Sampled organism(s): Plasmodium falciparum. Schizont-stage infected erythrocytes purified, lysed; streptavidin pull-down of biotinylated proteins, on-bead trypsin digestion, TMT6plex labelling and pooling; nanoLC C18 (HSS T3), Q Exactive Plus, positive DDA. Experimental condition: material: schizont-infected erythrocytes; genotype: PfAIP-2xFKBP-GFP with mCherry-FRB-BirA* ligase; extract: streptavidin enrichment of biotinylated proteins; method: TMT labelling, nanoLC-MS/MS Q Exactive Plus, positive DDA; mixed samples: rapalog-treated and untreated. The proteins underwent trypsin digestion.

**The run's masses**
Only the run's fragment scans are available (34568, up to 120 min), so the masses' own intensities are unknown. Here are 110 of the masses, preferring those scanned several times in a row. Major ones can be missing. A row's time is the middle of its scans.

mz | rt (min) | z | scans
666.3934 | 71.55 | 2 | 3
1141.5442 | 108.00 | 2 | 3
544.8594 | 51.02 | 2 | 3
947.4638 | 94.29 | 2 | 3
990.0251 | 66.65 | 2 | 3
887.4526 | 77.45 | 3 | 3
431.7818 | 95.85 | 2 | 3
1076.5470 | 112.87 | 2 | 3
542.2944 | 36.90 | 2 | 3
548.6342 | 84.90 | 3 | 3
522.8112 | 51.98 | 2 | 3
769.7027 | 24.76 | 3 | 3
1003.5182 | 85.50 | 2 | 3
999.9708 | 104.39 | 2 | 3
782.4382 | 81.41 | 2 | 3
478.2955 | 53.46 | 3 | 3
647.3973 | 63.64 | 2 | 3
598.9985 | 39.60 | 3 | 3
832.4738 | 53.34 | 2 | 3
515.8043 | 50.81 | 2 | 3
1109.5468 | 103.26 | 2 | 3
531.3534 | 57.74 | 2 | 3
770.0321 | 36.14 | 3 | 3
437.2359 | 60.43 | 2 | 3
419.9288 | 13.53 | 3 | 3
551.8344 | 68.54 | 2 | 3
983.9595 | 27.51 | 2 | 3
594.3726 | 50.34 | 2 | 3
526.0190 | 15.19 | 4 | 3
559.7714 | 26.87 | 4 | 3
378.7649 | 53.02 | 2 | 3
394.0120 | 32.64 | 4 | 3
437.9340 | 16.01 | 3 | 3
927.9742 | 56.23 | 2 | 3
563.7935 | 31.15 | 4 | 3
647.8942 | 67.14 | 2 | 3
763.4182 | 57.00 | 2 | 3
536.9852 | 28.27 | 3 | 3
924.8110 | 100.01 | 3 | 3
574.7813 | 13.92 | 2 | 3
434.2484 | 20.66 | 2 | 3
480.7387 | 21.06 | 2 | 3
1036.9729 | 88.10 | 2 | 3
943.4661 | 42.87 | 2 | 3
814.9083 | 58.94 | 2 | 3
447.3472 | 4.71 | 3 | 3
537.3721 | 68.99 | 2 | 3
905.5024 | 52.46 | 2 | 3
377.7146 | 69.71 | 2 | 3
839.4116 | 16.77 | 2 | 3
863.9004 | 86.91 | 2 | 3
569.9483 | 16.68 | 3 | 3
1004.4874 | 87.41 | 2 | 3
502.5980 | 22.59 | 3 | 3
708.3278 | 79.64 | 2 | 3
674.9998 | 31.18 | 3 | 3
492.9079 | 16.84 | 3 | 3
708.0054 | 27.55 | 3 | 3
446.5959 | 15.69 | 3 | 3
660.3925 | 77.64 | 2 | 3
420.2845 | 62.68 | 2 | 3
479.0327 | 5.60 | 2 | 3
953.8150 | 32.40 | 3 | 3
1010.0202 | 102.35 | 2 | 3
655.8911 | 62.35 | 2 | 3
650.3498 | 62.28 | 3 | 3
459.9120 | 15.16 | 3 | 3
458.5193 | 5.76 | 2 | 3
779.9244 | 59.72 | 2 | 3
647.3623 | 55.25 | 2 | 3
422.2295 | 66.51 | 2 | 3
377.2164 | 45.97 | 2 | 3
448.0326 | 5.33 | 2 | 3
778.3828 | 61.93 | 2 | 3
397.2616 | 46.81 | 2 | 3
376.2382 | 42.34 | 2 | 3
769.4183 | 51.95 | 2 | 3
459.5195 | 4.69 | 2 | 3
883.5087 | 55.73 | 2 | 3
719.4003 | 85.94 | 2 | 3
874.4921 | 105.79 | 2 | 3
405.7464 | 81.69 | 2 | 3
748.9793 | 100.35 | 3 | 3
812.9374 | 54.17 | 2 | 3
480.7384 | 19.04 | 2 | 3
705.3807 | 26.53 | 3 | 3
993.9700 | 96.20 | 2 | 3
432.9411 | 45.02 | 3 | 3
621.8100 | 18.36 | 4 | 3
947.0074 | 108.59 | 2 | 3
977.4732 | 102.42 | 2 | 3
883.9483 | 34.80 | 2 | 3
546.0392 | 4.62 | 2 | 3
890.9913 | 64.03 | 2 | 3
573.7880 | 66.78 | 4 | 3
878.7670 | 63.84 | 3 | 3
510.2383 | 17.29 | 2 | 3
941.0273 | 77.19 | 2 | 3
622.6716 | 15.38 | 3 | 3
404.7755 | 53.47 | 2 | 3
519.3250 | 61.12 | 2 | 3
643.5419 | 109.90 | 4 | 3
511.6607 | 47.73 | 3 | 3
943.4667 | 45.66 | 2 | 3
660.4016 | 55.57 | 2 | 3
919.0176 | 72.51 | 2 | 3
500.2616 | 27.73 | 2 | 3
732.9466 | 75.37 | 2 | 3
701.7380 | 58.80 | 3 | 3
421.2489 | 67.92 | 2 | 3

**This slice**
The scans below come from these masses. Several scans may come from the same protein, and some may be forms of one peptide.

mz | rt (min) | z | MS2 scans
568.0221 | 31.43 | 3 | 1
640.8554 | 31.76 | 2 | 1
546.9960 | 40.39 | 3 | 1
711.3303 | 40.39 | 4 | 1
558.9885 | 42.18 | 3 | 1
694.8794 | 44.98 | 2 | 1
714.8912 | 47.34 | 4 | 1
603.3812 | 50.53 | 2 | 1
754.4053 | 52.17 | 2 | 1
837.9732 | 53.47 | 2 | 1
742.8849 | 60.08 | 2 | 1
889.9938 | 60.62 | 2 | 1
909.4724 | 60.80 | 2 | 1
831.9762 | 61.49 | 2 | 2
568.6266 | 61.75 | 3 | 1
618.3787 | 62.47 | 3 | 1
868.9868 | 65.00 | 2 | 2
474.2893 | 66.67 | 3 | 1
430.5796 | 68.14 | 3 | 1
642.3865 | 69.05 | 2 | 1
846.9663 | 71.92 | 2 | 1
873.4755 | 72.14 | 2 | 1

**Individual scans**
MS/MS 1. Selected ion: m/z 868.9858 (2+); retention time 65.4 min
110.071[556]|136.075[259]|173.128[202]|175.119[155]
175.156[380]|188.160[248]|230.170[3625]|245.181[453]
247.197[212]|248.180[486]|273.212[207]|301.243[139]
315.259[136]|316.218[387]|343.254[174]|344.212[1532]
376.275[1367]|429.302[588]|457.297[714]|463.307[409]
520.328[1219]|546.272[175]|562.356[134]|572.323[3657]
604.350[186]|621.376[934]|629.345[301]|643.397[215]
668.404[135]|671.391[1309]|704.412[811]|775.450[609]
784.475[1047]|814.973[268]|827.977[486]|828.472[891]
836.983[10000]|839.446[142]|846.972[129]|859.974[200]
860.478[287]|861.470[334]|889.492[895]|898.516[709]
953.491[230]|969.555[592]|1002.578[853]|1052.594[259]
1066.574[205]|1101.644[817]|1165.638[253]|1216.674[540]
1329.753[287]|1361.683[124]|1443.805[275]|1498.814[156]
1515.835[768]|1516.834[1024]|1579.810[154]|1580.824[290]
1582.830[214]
Matched peaks: 230.17 (intact tag), 316.22 (a1+), 344.21 (b1+), 376.28 (y1+), 429.30 (a2+), 457.30 (b2+), 463.31 (y2+), 520.33 (y3+), 572.32 (b3+), 604.35 (y4-NH3+), 621.38 (y4+), 643.40 (a4+), 671.39 (b4+), 704.41 (y5-CH4SO+), 775.45 (y6-CH4SO+), 784.48 (b5+), 836.98 (p-CH4SO++), 839.45 (y6+), 859.97 (p-H2O++), 860.48 (p-NH3++), 889.49 (y7-CH4SO+), 898.52 (b6+), 953.49 (y7+), 969.56 (b7+), 1002.58 (y8-CH4SO+), 1052.59 (b8-CH4SO+), 1066.57 (y8+), 1101.64 (y9-CH4SO+), 1165.64 (y9+), 1216.67 (y10-CH4SO+), 1329.75 (y11-CH4SO+), 1361.68 (b11+)
Peptide call: [TMT6plex]-NIDVLNAM[Oxidation]TGSK[TMT6plex]
Estimated confidence: confident
Source protein: PfSNF2L (O00914)

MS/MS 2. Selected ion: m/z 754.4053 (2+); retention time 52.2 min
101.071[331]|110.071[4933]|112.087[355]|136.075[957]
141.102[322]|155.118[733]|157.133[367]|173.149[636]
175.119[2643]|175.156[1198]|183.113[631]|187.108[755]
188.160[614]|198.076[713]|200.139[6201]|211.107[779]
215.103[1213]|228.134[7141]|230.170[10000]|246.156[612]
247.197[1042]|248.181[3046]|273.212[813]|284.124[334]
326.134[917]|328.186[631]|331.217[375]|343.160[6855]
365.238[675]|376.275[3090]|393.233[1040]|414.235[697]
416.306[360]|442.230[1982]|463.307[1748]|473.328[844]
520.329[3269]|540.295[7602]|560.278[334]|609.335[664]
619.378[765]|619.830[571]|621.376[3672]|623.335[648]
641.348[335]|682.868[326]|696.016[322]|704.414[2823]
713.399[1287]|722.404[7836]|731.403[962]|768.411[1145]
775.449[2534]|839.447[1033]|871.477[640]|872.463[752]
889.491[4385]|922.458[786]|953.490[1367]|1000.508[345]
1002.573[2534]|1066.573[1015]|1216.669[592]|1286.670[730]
Against scan 1, this peptide measures about 229.16 Da lighter. Shared peaks include that scan's y1+, y2+, y3+, y4+, y6+, y7+ and y8+. Shifted by that mass: that scan's b2+ to 228.13, b3+ to 343.16, b4+ to 442.23.
Matched peaks: 200.14 (a2+), 211.11 (b2-NH3+), 228.13 (b2+), 230.17 (intact tag), 326.13 (b3-NH3+), 328.19 (int. IDV), 343.16 (b3+), 376.28 (y1+), 414.24 (a4+), 442.23 (b4+), 463.31 (y2+), 520.33 (y3+), 621.38 (y4+), 704.41 (y5-CH4SO+), 722.40 (p-CH4SO++), 768.41 (y5+), 775.45 (y6-CH4SO+), 839.45 (y6+), 889.49 (y7-CH4SO+), 953.49 (y7+), 1002.57 (y8-CH4SO+), 1066.57 (y8+), 1216.67 (y10-CH4SO+)
Peptide call: NIDVLNAM[Oxidation]TGSK[TMT6plex]
Estimated confidence: confident
Source protein: PfSNF2L (O00914)

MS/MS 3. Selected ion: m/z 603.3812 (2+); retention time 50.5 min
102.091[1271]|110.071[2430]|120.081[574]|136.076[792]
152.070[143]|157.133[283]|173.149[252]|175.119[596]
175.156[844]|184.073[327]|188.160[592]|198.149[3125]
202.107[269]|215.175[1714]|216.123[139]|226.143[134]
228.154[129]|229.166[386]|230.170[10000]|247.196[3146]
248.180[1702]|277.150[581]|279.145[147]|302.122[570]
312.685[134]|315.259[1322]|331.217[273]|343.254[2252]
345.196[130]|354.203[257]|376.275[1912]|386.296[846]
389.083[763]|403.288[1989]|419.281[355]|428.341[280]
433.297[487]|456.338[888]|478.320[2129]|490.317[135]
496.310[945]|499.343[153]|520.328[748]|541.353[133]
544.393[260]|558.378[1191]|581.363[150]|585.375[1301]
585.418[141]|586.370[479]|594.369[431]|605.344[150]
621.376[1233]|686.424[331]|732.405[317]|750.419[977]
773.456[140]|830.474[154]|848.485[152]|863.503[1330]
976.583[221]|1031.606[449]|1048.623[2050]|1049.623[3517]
Matched peaks: 230.17 (intact tag), 315.26 (a1+), 343.25 (b1+), 376.28 (y1+), 428.34 (a2+), 433.30 (y2+), 456.34 (b2+), 520.33 (y3+), 585.38 (b3+), 594.37 (p-H2O++), 621.38 (y4+), 686.42 (b4+), 732.41 (y5-H2O+), 750.42 (y5+), 773.46 (b5+), 830.47 (b6+), 863.50 (y6+)
Peptide call: [TMT6plex]-LIETSGK[TMT6plex]
Estimated confidence: confident
Source protein: PfSNF2L (O00914)

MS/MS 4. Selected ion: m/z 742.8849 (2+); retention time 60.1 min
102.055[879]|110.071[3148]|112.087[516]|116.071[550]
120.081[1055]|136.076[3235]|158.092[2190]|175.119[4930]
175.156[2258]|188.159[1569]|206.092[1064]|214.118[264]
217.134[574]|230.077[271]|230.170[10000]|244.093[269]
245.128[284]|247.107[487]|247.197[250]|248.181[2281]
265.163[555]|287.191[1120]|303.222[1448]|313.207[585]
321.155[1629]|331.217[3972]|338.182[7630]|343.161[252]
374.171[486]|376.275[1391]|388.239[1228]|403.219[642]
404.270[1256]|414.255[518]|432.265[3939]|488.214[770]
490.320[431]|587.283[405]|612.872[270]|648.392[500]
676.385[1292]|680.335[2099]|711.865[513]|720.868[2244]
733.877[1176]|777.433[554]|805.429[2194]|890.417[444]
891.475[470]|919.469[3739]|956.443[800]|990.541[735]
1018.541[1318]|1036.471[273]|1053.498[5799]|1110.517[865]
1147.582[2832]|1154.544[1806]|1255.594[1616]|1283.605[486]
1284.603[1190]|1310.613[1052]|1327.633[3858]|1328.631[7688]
Matched peaks: 102.06 (E immonium), 112.09 (R-NH3 immonium), 120.08 (F immonium), 136.08 (Y immonium), 158.09 (y1-NH3+), 175.12 (y1+), 214.12 (int. NV), 217.13 (int. PF-CO), 230.17 (intact tag), 244.09 (int. EN), 245.13 (int. PF), 303.22 (a1+), 321.16 (y2-NH3+), 331.22 (b1+), 338.18 (y2+), 343.16 (int. ENV), 374.17 (int. PFE), 404.27 (a2+), 414.26 (b2-H2O+), 432.27 (b2+), 488.21 (int. PFEN), 587.28 (int. PFENV), 648.39 (a4+), 676.39 (b4+), 680.34 (y5+), 733.88 (p-H2O++), 777.43 (a5+), 805.43 (b5+), 891.48 (a6+), 919.47 (b6+), 956.44 (y7+), 990.54 (a7+), 1018.54 (b7+), 1036.47 (y8-NH3+), 1053.50 (y8+), 1147.58 (b8+), 1154.54 (y9+)
Peptide call: [TMT6plex]-TTPFENVEYR
Estimated confidence: confident
Source protein: PfSNF2L (O00914)

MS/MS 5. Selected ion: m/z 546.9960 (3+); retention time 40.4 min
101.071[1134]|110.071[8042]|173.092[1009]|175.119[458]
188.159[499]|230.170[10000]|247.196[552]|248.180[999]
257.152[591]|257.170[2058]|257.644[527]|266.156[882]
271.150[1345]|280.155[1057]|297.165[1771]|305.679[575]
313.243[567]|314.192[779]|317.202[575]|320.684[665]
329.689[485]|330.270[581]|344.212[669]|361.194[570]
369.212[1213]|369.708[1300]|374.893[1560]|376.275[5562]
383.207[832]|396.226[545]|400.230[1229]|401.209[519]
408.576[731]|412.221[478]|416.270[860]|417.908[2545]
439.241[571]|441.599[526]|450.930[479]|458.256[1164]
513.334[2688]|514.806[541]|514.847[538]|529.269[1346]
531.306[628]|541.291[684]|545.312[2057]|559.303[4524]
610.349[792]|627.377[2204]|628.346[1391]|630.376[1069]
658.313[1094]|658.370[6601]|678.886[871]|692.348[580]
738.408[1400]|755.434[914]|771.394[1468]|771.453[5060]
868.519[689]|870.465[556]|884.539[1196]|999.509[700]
Matched peaks: 101.07 (Q immonium), 110.07 (H immonium), 230.17 (intact tag), 257.17 (y2++), 305.68 (y3-NH3++), 314.19 (y3++), 344.21 (b1+), 369.71 (y4-NH3++), 376.28 (y1+), 458.26 (b2+), 513.33 (y2+), 531.31 (a3+), 541.29 (b3-H2O+), 559.30 (b3+), 610.35 (y3-NH3+), 627.38 (y3+), 630.38 (a4+), 658.37 (b4+), 738.41 (y4-NH3+), 755.43 (y4+), 771.45 (b5+), 868.52 (y5+), 884.54 (b6+)
Peptide call: [TMT6plex]-NNTVLLQNHK[TMT6plex]
Estimated confidence: confident
Source protein: ubiquitinyl hydrolase 1 (PF3D7_1408700, Q8IM09)

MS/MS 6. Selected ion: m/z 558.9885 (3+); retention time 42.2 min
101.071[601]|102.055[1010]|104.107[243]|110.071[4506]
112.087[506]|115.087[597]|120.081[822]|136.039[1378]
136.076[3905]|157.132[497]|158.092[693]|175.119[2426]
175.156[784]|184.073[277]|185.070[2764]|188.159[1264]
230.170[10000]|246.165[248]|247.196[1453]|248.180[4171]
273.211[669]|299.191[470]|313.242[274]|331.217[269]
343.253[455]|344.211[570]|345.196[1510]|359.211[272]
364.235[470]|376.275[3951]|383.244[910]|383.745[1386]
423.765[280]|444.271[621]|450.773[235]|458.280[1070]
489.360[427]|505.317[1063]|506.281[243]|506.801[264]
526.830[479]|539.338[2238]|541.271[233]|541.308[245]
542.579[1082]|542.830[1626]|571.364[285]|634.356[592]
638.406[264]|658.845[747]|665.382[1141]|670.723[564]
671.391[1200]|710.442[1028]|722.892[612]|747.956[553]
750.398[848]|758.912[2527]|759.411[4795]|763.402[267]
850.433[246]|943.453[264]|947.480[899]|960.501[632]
Matched peaks: 102.06 (E immonium), 112.09 (R-NH3 immonium), 230.17 (intact tag), 345.20 (b1+), 364.24 (b4++), 376.28 (y1+), 458.28 (b2+), 505.32 (y2+), 571.36 (b3+), 634.36 (y3+), 665.38 (y9++), 710.44 (b4-NH3+), 763.40 (y4+), 850.43 (y5+), 947.48 (y6+)
Peptide call: [TMT6plex]-DIIRPSEEEK[TMT6plex] selected as M+1
Estimated confidence: confident
Source protein: ubiquitinyl hydrolase 1 (PF3D7_1408700, Q8IM09)

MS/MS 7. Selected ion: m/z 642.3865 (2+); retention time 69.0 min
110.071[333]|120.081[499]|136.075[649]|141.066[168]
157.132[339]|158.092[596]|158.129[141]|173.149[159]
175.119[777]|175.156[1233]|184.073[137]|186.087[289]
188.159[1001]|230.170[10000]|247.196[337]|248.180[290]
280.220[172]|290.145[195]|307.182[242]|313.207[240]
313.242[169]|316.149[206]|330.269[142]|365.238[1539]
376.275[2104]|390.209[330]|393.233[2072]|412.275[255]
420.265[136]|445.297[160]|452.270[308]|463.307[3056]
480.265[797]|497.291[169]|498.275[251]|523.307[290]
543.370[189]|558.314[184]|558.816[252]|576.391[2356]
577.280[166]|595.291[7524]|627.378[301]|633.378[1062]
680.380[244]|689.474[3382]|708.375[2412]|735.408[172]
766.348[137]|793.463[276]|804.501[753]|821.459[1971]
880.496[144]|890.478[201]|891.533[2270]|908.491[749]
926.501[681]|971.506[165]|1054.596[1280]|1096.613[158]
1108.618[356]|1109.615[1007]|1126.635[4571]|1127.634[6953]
Matched peaks: 136.08 (Y immonium), 230.17 (intact tag), 316.15 (int. SDI), 365.24 (a1+), 376.28 (y1+), 393.23 (b1+), 445.30 (y2-H2O+), 452.27 (a2+), 463.31 (y2+), 480.27 (b2+), 576.39 (y3+), 577.28 (b3-H2O+), 595.29 (b3+), 633.38 (p-H2O++), 680.38 (a4+), 689.47 (y4+), 708.38 (b4+), 793.46 (a5+), 804.50 (y5+), 821.46 (b5+), 880.50 (a6+), 890.48 (b6-H2O+), 891.53 (y6+), 908.49 (b6+)
Peptide call: [TMT6plex]-YSDILSK[TMT6plex]
Estimated confidence: confident
Source protein: PfSNF2L (O00914)

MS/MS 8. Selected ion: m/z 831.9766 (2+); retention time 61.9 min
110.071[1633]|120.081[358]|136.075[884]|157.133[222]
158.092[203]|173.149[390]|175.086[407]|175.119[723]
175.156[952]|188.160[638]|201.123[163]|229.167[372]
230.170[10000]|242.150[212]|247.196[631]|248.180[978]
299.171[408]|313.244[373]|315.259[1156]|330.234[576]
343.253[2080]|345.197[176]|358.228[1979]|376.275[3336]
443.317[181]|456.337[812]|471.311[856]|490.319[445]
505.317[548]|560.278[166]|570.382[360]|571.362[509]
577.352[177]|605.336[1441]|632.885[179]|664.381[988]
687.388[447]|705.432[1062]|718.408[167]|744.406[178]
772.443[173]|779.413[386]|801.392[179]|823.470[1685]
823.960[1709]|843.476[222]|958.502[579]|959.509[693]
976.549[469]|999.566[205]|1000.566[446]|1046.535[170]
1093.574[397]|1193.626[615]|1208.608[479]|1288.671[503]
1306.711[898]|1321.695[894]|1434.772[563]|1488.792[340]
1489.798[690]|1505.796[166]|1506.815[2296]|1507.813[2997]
Matched peaks: 230.17 (intact tag), 330.23 (a1+), 358.23 (b1+), 376.28 (y1+), 443.32 (a2+), 471.31 (b2+), 505.32 (y2+), 687.39 (b4+), 705.43 (y4+), 744.41 (b5+), 843.48 (b6+), 958.50 (b7+), 959.51 (b7+ M+1), 976.55 (y7+), 1288.67 (y10-NH3+)
Peptide call: [TMT6plex]-QLSEGVDSIEK[TMT6plex]
Estimated confidence: fairly confident
Source protein: PfSNF2L (O00914)

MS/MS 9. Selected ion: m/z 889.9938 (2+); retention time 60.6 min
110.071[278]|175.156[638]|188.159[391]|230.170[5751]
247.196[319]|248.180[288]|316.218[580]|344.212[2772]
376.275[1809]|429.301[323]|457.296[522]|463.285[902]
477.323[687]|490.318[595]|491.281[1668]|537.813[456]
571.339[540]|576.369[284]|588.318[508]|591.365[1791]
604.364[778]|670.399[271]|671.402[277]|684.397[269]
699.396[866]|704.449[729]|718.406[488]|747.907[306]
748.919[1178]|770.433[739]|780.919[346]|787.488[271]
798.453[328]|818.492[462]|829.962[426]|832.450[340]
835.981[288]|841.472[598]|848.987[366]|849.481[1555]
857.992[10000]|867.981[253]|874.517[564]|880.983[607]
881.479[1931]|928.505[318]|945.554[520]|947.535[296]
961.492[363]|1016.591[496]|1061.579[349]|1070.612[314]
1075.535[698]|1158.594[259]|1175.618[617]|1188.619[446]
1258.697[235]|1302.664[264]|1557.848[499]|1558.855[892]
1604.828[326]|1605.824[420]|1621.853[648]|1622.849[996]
Matched peaks: 230.17 (intact tag), 316.22 (a1+), 344.21 (b1+), 376.28 (y1+), 463.29 (a2+), 477.32 (y2+), 491.28 (b2+), 576.37 (a3+), 588.32 (y8++), 591.37 (y3+), 604.36 (b3+), 704.45 (y4+), 718.41 (b4+), 818.49 (y5+), 832.45 (b5+), 880.98 (p-H2O++), 881.48 (p-NH3++), 947.54 (y6+), 961.49 (b6+), 1061.58 (y7+), 1075.54 (b7+), 1158.59 (y8-NH3+), 1175.62 (y8+), 1188.62 (b8+), 1302.66 (b9+)
Peptide call: [TMT6plex]-NFINNENINTK[TMT6plex]
Estimated confidence: confident
Source protein: ubiquitinyl hydrolase 1 (PF3D7_1408700, Q8IM09)

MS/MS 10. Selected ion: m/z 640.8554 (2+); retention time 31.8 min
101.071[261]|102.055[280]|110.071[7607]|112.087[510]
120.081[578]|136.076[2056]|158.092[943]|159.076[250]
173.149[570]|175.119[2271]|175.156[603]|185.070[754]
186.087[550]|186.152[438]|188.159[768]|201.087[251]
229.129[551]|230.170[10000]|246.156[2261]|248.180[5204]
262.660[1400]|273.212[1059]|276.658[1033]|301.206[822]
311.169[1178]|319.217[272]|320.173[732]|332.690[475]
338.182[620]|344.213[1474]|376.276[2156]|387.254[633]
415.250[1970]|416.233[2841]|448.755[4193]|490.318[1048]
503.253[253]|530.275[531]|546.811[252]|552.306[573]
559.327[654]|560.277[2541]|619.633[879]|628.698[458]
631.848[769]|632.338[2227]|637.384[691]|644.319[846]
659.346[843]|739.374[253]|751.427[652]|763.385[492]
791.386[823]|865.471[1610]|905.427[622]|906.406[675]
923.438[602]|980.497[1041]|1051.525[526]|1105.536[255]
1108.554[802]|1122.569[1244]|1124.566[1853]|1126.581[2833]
Matched peaks: 120.08 (F immonium), 230.17 (intact tag), 273.21 (a1+), 301.21 (b1+), 376.28 (y1+), 416.23 (b2+), 490.32 (y2+), 530.28 (b3+), 631.85 (p-H2O++), 632.34 (p-NH3++), 637.38 (y3+), 644.32 (b4+), 751.43 (y4+), 791.39 (b5+), 865.47 (y5+), 905.43 (b6+), 980.50 (y6+)
Peptide call: [TMT6plex]-ADNNFNK[TMT6plex]
Estimated confidence: confident
Source protein: Immunoglobulin G-binding protein A (spa, P38507, Staphylococcus aureus), a common contaminant

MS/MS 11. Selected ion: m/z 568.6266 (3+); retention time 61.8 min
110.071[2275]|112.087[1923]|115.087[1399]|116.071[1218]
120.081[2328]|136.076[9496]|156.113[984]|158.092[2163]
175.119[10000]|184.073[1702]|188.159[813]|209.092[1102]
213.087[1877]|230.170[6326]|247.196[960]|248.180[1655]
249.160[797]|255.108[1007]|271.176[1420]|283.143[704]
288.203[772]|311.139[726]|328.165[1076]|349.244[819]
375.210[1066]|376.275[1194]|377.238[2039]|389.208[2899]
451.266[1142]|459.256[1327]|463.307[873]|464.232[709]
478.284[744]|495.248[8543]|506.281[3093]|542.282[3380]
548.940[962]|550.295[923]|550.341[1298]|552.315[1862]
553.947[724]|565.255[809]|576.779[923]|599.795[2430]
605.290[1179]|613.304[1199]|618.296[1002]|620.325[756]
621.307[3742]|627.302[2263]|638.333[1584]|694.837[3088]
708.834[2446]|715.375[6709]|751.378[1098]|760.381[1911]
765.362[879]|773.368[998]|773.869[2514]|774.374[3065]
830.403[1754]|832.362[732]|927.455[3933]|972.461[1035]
Matched peaks: 112.09 (R-NH3 immonium), 120.08 (F immonium), 136.08 (Y immonium), 158.09 (y1-NH3+), 175.12 (y1+), 213.09 (int. PD), 230.17 (intact tag), 271.18 (y2-NH3+), 288.20 (y2+), 349.24 (a1+), 377.24 (b1+), 389.21 (b4++), 451.27 (y3+), 464.23 (y7++), 478.28 (a2+), 495.25 (b6++), 506.28 (b2+), 542.28 (y8++), 552.32 (y4+), 576.78 (b7++), 599.80 (y9++), 618.30 (b8-H2O++), 621.31 (b3+), 627.30 (b8++), 708.83 (b9++), 715.38 (y5+), 760.38 (b4-NH3+), 830.40 (y6+), 927.46 (y7+), 972.46 (b6-NH3+)
Peptide call: [TMT6plex]-FEDRPDYTYLR
Estimated confidence: confident
Source protein: Casein kinase I (CK1, Q8IHZ9)

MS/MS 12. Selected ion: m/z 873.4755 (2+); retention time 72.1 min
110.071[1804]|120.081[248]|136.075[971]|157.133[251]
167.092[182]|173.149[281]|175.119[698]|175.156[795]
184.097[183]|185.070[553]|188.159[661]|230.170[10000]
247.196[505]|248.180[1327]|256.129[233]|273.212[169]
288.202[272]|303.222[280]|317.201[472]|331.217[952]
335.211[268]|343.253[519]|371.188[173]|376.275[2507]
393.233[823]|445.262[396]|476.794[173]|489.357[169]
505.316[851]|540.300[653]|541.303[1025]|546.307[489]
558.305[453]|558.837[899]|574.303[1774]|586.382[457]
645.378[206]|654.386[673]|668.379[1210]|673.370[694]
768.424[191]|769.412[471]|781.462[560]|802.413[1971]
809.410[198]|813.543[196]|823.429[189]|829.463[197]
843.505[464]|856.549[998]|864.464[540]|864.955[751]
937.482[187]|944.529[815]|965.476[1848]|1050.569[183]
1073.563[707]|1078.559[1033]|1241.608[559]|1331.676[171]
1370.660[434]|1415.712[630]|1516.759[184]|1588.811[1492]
Matched peaks: 136.08 (Y immonium), 230.17 (intact tag), 303.22 (a1+), 331.22 (b1+), 376.28 (y1+), 445.26 (b2+), 505.32 (y2+), 546.31 (a3+), 574.30 (b3+), 645.38 (a4+), 668.38 (y3+), 673.37 (b4+), 781.46 (y4+), 802.41 (b5+), 864.46 (p-H2O++), 864.96 (p-NH3++), 937.48 (a6+), 944.53 (y5+), 965.48 (b6+), 1050.57 (a7+), 1073.56 (y6+), 1078.56 (b7+), 1370.66 (b9+), 1415.71 (y9+)
Peptide call: [TMT6plex]-TNEVEYIYEK[TMT6plex]
Estimated confidence: confident
Source protein: PfSNF2L (O00914)

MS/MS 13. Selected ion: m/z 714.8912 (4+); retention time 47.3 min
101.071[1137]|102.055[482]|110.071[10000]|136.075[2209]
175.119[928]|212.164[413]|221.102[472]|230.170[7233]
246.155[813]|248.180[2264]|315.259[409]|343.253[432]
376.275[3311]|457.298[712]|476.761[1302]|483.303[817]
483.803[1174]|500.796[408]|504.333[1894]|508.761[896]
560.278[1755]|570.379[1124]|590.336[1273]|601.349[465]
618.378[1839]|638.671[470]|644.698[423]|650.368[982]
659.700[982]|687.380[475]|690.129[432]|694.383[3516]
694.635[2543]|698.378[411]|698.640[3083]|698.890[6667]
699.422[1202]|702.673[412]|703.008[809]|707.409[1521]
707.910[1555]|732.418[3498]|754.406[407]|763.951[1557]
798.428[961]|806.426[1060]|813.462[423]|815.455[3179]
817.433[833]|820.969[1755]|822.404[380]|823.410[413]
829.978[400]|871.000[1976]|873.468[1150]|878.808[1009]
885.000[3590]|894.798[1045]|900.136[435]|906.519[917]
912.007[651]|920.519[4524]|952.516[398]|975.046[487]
Matched peaks: 101.07 (Q immonium), 102.06 (E immonium), 110.07 (H immonium), 230.17 (intact tag), 315.26 (a1+), 343.25 (b1+), 376.28 (y1+), 457.30 (b2+), 476.76 (y6-CH4SO++), 504.33 (y2+), 508.76 (y6++), 570.38 (b3+), 601.35 (y3-NH3+), 618.38 (y3+), 659.70 (b13+++), 698.64 (p-CH4SO++++), 698.89 (b8-NH3++), 699.42 (b4+), 707.41 (b8++), 707.91 (b8++ M+1), 732.42 (y4+), 763.95 (b9++), 813.46 (b5+), 815.46 (y5-CH4SO+), 820.97 (b10++), 885.00 (b11++), 912.01 (b12-NH3++), 920.52 (b12++), 952.52 (p+++)
Peptide call: [TMT6plex]-INIENNEK[TMT6plex]LNQAHM[Oxidation]NNQK[TMT6plex] selected as M+1
Estimated confidence: confident
Source protein: AP-4 complex subunit epsilon, putative (PF3D7_0904100, Q8I3A8)

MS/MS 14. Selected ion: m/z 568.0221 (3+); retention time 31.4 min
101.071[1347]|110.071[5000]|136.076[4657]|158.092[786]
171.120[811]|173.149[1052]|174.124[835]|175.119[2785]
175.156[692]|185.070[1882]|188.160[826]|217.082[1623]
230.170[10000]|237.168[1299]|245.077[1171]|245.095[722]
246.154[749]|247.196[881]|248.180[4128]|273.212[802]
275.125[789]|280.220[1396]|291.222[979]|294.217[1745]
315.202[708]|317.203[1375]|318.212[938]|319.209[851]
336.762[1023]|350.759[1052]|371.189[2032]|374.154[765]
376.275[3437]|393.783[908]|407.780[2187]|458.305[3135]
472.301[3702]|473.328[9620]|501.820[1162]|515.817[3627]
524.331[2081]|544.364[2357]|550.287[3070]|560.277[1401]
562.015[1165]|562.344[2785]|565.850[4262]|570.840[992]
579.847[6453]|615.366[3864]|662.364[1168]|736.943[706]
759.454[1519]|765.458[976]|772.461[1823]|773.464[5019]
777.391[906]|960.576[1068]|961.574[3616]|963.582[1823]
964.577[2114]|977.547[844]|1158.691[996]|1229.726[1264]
Matched peaks: 101.07 (Q immonium), 230.17 (intact tag), 237.17 (y2++), 294.22 (b1++), 350.76 (b2++), 376.28 (y1+), 407.78 (b3++), 472.30 (b4++), 473.33 (y2+), 515.82 (b5++), 544.36 (y3+), 562.02 (p-H2O+++), 562.34 (p-NH3+++), 570.84 (b6-H2O++), 579.85 (b6++), 615.37 (b7++), 759.45 (y5+), 1158.69 (b6+), 1229.73 (b7+)
Peptide call: [TMT6plex]-K[TMT6plex]LNESQAPK[TMT6plex]
Estimated confidence: confident
Source protein: Immunoglobulin G-binding protein A (spa, P38507, Staphylococcus aureus), a common contaminant

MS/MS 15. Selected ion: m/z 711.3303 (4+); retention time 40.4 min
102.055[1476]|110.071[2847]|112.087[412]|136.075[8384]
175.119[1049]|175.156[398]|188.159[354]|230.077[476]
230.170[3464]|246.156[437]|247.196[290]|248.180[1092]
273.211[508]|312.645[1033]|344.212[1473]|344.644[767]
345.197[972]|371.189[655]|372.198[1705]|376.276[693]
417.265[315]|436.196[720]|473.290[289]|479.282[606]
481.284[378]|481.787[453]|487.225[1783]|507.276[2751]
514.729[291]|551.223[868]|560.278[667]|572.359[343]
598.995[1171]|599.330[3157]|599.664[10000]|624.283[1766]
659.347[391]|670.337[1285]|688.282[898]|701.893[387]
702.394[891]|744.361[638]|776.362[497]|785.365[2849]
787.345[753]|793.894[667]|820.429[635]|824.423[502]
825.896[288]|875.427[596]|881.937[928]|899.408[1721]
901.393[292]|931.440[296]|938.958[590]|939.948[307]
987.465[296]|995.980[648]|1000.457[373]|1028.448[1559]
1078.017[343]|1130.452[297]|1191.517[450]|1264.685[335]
Matched peaks: 102.06 (E immonium), 110.07 (H immonium), 112.09 (R-NH3 immonium), 136.08 (Y immonium), 175.12 (y1+), 230.08 (int. DN), 230.17 (intact tag), 312.65 (y5-CH4SO++), 344.21 (b1+), 344.64 (y5++), 372.20 (y3-CH4SO+), 436.20 (y3+), 473.29 (int. K[TMT6plex]D), 479.28 (a2+), 487.23 (y4-CH4SO+), 507.28 (b2+), 551.22 (y4+), 572.36 (int. VK[TMT6plex]D), 624.28 (y5-CH4SO+), 670.34 (b3+), 688.28 (y5+), 744.36 (y10-CH4SO++), 776.36 (y10++), 785.37 (b4+), 787.35 (y6-CH4SO+), 793.89 (y11-CH4SO++), 824.42 (b9++), 825.90 (y11++), 881.94 (b10++), 899.41 (b5+), 901.39 (y7-CH4SO+), 938.96 (b11++), 987.47 (b12-NH3++), 995.98 (b12++), 1000.46 (a6+), 1028.45 (b6+), 1130.45 (y9-CH4SO+), 1191.52 (b7+)
Peptide call: [TMT6plex]-NYYDNEYVK[TMT6plex]DNNYHDM[Oxidation]NR selected as M+1
Estimated confidence: confident
Source protein: ubiquitinyl hydrolase 1 (PF3D7_1408700, Q8IM09)

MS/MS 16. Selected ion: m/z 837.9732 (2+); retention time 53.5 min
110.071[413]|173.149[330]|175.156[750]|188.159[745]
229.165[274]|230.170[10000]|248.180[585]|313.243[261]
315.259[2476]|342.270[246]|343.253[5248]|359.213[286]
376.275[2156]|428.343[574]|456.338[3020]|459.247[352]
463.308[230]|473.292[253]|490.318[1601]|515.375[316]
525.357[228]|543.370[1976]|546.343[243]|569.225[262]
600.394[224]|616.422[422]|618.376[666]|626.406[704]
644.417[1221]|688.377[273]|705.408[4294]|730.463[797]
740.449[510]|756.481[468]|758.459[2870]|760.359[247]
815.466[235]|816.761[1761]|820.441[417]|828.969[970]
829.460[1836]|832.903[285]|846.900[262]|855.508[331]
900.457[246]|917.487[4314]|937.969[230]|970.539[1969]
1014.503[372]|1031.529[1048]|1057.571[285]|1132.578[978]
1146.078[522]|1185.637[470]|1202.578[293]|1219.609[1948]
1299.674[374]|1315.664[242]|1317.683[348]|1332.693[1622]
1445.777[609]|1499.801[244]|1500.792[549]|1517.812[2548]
Matched peaks: 230.17 (intact tag), 315.26 (a1+), 343.25 (b1+), 376.28 (y1+), 428.34 (a2+), 456.34 (b2+), 459.25 (y6++), 473.29 (y2-NH3+), 490.32 (y2+), 515.38 (a3+), 525.36 (b3-H2O+), 543.37 (b3+), 616.42 (a4+), 618.38 (y3+), 626.41 (b4-H2O+), 644.42 (b4+), 688.38 (y4-NH3+), 705.41 (y4+), 730.46 (a5+), 740.45 (b5-H2O+), 758.46 (b5+), 820.44 (y5+), 828.97 (p-H2O++), 829.46 (p-NH3++), 855.51 (b6+), 900.46 (y6-NH3+), 917.49 (y6+), 970.54 (b7+), 1014.50 (y7-NH3+), 1031.53 (y7+), 1057.57 (b8+), 1132.58 (y8+), 1185.64 (b9+), 1202.58 (y9-NH3+), 1219.61 (y9+), 1299.67 (b10+), 1315.66 (y10-NH3+), 1332.69 (y10+)
Peptide call: [TMT6plex]-LLSTNPDSQNK[TMT6plex]
Estimated confidence: confident
Source protein: Plasma membrane protein 1, putative (PF3D7_0908000, C0H524)

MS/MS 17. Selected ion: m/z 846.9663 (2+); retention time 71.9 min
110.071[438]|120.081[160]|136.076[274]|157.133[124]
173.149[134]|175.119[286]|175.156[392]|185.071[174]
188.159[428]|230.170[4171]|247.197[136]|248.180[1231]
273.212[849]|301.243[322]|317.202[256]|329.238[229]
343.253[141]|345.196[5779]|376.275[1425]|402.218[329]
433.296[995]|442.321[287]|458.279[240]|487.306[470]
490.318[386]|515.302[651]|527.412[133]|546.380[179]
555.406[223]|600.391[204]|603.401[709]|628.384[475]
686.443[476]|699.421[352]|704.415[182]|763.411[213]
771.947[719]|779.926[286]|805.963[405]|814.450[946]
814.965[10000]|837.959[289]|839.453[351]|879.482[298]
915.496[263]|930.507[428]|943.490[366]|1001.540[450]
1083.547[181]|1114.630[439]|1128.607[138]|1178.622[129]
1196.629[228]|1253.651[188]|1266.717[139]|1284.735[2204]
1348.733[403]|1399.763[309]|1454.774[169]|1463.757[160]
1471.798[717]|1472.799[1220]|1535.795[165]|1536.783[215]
Matched peaks: 230.17 (intact tag), 317.20 (a1+), 345.20 (b1+), 376.28 (y1+), 402.22 (b2+), 433.30 (y2+), 487.31 (a3+), 515.30 (b3+), 546.38 (y3+), 600.39 (a4+), 603.40 (y4+), 628.38 (b4+), 686.44 (y5-CH4SO+), 699.42 (b5+), 814.45 (b6+), 814.97 (p-CH4SO++), 837.96 (p-H2O++), 879.48 (y6+), 915.50 (a7+), 930.51 (y7-CH4SO+), 943.49 (b7+), 1001.54 (y8-CH4SO+), 1083.55 (b9-CH4SO+), 1114.63 (y9-CH4SO+), 1178.62 (y9+), 1196.63 (b10-CH4SO+), 1253.65 (b11-CH4SO+), 1284.74 (y11-CH4SO+), 1348.73 (y11+)
Peptide call: [TMT6plex]-N[Deamidated]GILADEM[Oxidation]GLGK[TMT6plex]
Estimated confidence: confident
Source protein: PfSNF2L (O00914)

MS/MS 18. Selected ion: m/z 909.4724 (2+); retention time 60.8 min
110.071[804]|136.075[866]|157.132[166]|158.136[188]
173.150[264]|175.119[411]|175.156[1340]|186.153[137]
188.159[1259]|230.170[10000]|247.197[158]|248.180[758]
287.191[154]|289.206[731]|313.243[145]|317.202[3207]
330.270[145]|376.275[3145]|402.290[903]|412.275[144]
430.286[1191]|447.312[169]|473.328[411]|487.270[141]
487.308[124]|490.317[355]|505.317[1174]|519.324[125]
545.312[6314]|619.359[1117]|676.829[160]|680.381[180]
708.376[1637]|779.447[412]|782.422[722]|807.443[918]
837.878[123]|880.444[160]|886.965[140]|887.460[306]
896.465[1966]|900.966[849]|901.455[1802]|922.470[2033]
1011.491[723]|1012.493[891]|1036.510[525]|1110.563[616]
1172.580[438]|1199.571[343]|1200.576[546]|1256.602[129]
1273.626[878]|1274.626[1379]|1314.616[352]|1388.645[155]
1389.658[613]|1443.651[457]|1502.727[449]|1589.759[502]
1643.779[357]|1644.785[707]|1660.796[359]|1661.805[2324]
Matched peaks: 136.08 (Y immonium), 230.17 (intact tag), 289.21 (a1+), 317.20 (b1+), 376.28 (y1+), 402.29 (a2+), 412.28 (b2-H2O+), 430.29 (b2+), 487.31 (y2-H2O+), 505.32 (y2+), 545.31 (b3+), 619.36 (y3+), 680.38 (a4+), 708.38 (b4+), 779.45 (a5+), 782.42 (y4+), 807.44 (b5+), 896.47 (y5+), 922.47 (b6+), 1011.49 (y6+), 1012.49 (y6+ M+1), 1036.51 (b7+), 1110.56 (y7+), 1199.57 (b8+), 1256.60 (y8-NH3+), 1273.63 (y8+), 1388.65 (y9+)
Peptide call: [TMT6plex]-SIDYVDNYNEK[TMT6plex]
Estimated confidence: confident
Source protein: ubiquitinyl hydrolase 1 (PF3D7_1408700, Q8IM09)

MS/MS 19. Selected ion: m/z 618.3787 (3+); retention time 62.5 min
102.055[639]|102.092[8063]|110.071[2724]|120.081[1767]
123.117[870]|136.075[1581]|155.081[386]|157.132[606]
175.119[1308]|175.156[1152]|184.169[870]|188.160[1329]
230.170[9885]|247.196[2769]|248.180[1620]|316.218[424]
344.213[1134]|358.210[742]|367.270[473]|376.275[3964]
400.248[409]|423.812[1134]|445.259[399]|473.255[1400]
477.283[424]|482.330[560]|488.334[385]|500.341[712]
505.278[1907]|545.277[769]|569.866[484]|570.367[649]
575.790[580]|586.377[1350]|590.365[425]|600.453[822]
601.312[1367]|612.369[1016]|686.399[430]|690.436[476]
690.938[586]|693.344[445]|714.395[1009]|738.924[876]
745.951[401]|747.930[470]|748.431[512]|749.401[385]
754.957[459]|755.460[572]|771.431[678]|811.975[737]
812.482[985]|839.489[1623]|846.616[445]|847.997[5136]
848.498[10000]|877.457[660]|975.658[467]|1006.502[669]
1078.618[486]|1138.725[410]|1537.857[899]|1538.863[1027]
Matched peaks: 102.06 (E immonium), 136.08 (Y immonium), 230.17 (intact tag), 316.22 (a1+), 344.21 (b1+), 367.27 (y2++), 376.28 (y1+), 423.81 (y3++), 445.26 (a2+), 473.26 (b2+), 488.33 (y4++), 569.87 (y5++), 570.37 (y5++ M+1), 601.31 (b3+), 612.37 (p-NH3+++), 686.40 (a4+), 690.44 (y7++), 690.94 (y7++ M+1), 714.40 (b4+), 738.92 (b8++), 745.95 (y8-H2O++), 754.96 (y8++), 755.46 (y8++ M+1), 846.62 (y3+), 877.46 (b5+), 975.66 (y4+), 1006.50 (b6+), 1138.73 (y5+)
Peptide call: [TMT6plex]-NEQLYELK[TMT6plex]K[TMT6plex] selected as M+1
Estimated confidence: confident
Source protein: Plasma membrane protein 1, putative (PF3D7_0908000, C0H524)

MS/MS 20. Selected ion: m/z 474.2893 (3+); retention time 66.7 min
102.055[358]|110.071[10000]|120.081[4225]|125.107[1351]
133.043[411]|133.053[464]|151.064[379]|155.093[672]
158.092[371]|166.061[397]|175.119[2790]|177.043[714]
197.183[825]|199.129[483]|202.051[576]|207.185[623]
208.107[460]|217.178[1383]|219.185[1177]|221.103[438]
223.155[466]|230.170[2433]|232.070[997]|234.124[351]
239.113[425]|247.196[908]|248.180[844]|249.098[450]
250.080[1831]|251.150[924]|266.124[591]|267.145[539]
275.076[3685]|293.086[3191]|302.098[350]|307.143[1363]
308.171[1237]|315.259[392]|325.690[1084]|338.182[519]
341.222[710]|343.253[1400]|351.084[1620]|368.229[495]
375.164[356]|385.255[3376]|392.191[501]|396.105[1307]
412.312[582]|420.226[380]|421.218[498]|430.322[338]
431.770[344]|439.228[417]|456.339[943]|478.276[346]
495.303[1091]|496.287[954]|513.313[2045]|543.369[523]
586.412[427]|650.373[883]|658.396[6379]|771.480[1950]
Matched peaks: 110.07 (H immonium), 158.09 (y1-NH3+), 175.12 (y1+), 223.16 (int. LH-CO), 230.17 (intact tag), 251.15 (int. LH), 266.12 (int. HQ), 315.26 (a1+), 325.69 (y5++), 343.25 (b1+), 368.23 (y3-NH3+), 385.26 (y3+), 456.34 (b2+), 495.30 (y4-H2O+), 496.29 (y4-NH3+), 513.31 (y4+), 543.37 (b3+), 650.37 (y5+), 658.40 (b4+), 771.48 (b5+)
Peptide call: [TMT6plex]-LISDLHQPLR
Estimated confidence: confident
Source protein: Plasma membrane protein 1, putative (PF3D7_0908000, C0H524)

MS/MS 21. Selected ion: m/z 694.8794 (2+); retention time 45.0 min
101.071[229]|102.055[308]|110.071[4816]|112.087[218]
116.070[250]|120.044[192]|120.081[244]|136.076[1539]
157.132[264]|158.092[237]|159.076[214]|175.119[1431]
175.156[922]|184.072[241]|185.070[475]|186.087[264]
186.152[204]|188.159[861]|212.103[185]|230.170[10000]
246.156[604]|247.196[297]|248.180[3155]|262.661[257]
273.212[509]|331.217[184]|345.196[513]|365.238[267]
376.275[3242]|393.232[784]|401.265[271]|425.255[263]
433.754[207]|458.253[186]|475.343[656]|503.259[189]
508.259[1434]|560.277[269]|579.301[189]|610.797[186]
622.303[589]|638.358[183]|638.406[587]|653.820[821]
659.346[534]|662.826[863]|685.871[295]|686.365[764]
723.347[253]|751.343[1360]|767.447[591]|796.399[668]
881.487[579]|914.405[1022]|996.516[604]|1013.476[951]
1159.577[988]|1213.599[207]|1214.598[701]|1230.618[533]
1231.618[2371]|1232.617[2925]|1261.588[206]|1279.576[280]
Matched peaks: 102.06 (E immonium), 136.08 (Y immonium), 230.17 (intact tag), 365.24 (a1+), 376.28 (y1+), 393.23 (b1+), 475.34 (y2+), 508.26 (b2+), 622.30 (b3+), 638.41 (y3+), 685.87 (p-H2O++), 686.37 (p-NH3++), 723.35 (a4+), 751.34 (b4+), 767.45 (y4+), 881.49 (y5+), 914.41 (b5+), 996.52 (y6+), 1013.48 (b6+)
Peptide call: [TMT6plex]-YDNEYVK[TMT6plex]
Estimated confidence: confident
Source protein: ubiquitinyl hydrolase 1 (PF3D7_1408700, Q8IM09)

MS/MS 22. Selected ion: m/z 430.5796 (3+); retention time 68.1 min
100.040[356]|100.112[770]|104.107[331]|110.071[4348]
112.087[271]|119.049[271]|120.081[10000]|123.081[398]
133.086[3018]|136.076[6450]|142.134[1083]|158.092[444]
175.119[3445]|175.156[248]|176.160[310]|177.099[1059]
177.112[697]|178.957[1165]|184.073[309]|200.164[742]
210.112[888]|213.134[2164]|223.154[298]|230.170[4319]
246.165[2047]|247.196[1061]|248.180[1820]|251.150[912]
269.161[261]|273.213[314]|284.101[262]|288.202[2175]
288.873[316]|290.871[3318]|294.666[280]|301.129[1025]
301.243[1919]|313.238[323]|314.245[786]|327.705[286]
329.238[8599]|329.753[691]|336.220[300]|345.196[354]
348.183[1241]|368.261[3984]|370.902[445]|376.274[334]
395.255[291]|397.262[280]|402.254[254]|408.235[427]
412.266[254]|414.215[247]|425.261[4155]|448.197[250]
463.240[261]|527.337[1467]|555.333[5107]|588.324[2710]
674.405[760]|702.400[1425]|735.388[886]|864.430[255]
Matched peaks: 110.07 (H immonium), 112.09 (R-NH3 immonium), 120.08 (F immonium), 136.08 (Y immonium), 158.09 (y1-NH3+), 175.12 (y1+), 213.13 (y3++), 223.15 (int. HL-CO), 230.17 (intact tag), 251.15 (int. HL), 288.20 (y2+), 294.67 (y4++), 301.13 (int. YH), 301.24 (a1+), 329.24 (b1+), 408.24 (y3-NH3+), 414.22 (int. YHL), 425.26 (y3+), 448.20 (int. FYH), 527.34 (a3+), 555.33 (b3+), 588.32 (y4+), 674.41 (a4+), 702.40 (b4+), 735.39 (y5+), 864.43 (y6+)
Peptide call: [TMT6plex]-VPEFYHLR
Estimated confidence: confident
Source protein: ubiquitinyl hydrolase 1 (PF3D7_1408700, Q8IM09)

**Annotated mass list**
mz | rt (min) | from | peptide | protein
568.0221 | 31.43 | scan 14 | [TMT6plex]-K[TMT6plex]LNESQAPK[TMT6plex] | spa of Staphylococcus aureus, a contaminant
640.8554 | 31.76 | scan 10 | [TMT6plex]-ADNNFNK[TMT6plex] | spa of Staphylococcus aureus, a contaminant
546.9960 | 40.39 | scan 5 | [TMT6plex]-NNTVLLQNHK[TMT6plex] | ubiquitinyl hydrolase 1 (Q8IM09)
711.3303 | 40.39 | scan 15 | [TMT6plex]-NYYDNEYVK[TMT6plex]DNNYHDM[Oxidation]NR selected as M+1 | ubiquitinyl hydrolase 1 (Q8IM09)
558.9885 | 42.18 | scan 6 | [TMT6plex]-DIIRPSEEEK[TMT6plex] selected as M+1 | ubiquitinyl hydrolase 1 (Q8IM09)
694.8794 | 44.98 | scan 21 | [TMT6plex]-YDNEYVK[TMT6plex] | ubiquitinyl hydrolase 1 (Q8IM09)
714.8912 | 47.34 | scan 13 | [TMT6plex]-INIENNEK[TMT6plex]LNQAHM[Oxidation]NNQK[TMT6plex] selected as M+1 | AP-4 complex subunit epsilon, putative (Q8I3A8)
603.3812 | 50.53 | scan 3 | [TMT6plex]-LIETSGK[TMT6plex] | PfSNF2L (O00914)
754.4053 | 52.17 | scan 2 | NIDVLNAM[Oxidation]TGSK[TMT6plex] | PfSNF2L (O00914)
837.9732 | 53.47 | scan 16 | [TMT6plex]-LLSTNPDSQNK[TMT6plex] | Plasma membrane protein 1, putative (C0H524)
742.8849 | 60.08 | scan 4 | [TMT6plex]-TTPFENVEYR | PfSNF2L (O00914)
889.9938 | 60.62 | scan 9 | [TMT6plex]-NFINNENINTK[TMT6plex] | ubiquitinyl hydrolase 1 (Q8IM09)
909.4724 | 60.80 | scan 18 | [TMT6plex]-SIDYVDNYNEK[TMT6plex] | ubiquitinyl hydrolase 1 (Q8IM09)
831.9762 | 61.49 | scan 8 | [TMT6plex]-QLSEGVDSIEK[TMT6plex] | PfSNF2L (O00914)
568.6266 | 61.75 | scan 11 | [TMT6plex]-FEDRPDYTYLR | CK1
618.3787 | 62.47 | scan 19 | [TMT6plex]-NEQLYELK[TMT6plex]K[TMT6plex] selected as M+1 | Plasma membrane protein 1, putative (C0H524)
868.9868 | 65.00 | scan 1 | [TMT6plex]-NIDVLNAM[Oxidation]TGSK[TMT6plex] | PfSNF2L (O00914)
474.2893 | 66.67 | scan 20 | [TMT6plex]-LISDLHQPLR | Plasma membrane protein 1, putative (C0H524)
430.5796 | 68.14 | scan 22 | [TMT6plex]-VPEFYHLR | ubiquitinyl hydrolase 1 (Q8IM09)
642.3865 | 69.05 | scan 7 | [TMT6plex]-YSDILSK[TMT6plex] | PfSNF2L (O00914)
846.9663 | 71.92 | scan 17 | [TMT6plex]-N[Deamidated]GILADEM[Oxidation]GLGK[TMT6plex] | PfSNF2L (O00914)
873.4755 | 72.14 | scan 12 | [TMT6plex]-TNEVEYIYEK[TMT6plex] | PfSNF2L (O00914)

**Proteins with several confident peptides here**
- Scans 1, 2, 3, 4, 7, 8, 12 and 17: 7 peptides of PfSNF2L (O00914). These scans cover residues 339-350, 566-584, 618-624, 1224-1233, 1293-1303 and 1385-1394 of its 1422 residues.
- Scans 5, 6, 9, 15, 18, 21 and 22: 7 peptides of ubiquitinyl hydrolase 1 (PF3D7_1408700, Q8IM09). These scans cover residues 1068-1075, 1366-1375, 1746-1763, 2770-2780, 2835-2844 and 6139-6149 of its 7182 residues.
- Scans 10 and 14: 2 peptides of Immunoglobulin G-binding protein A (spa, P38507, Staphylococcus aureus), a common contaminant. These scans cover residues 145-160 of its 508 residues.
- Scans 16, 19 and 20: 3 peptides of Plasma membrane protein 1, putative (PF3D7_0908000, C0H524). These scans cover residues 63-71, 133-143 and 179-188 of its 416 residues.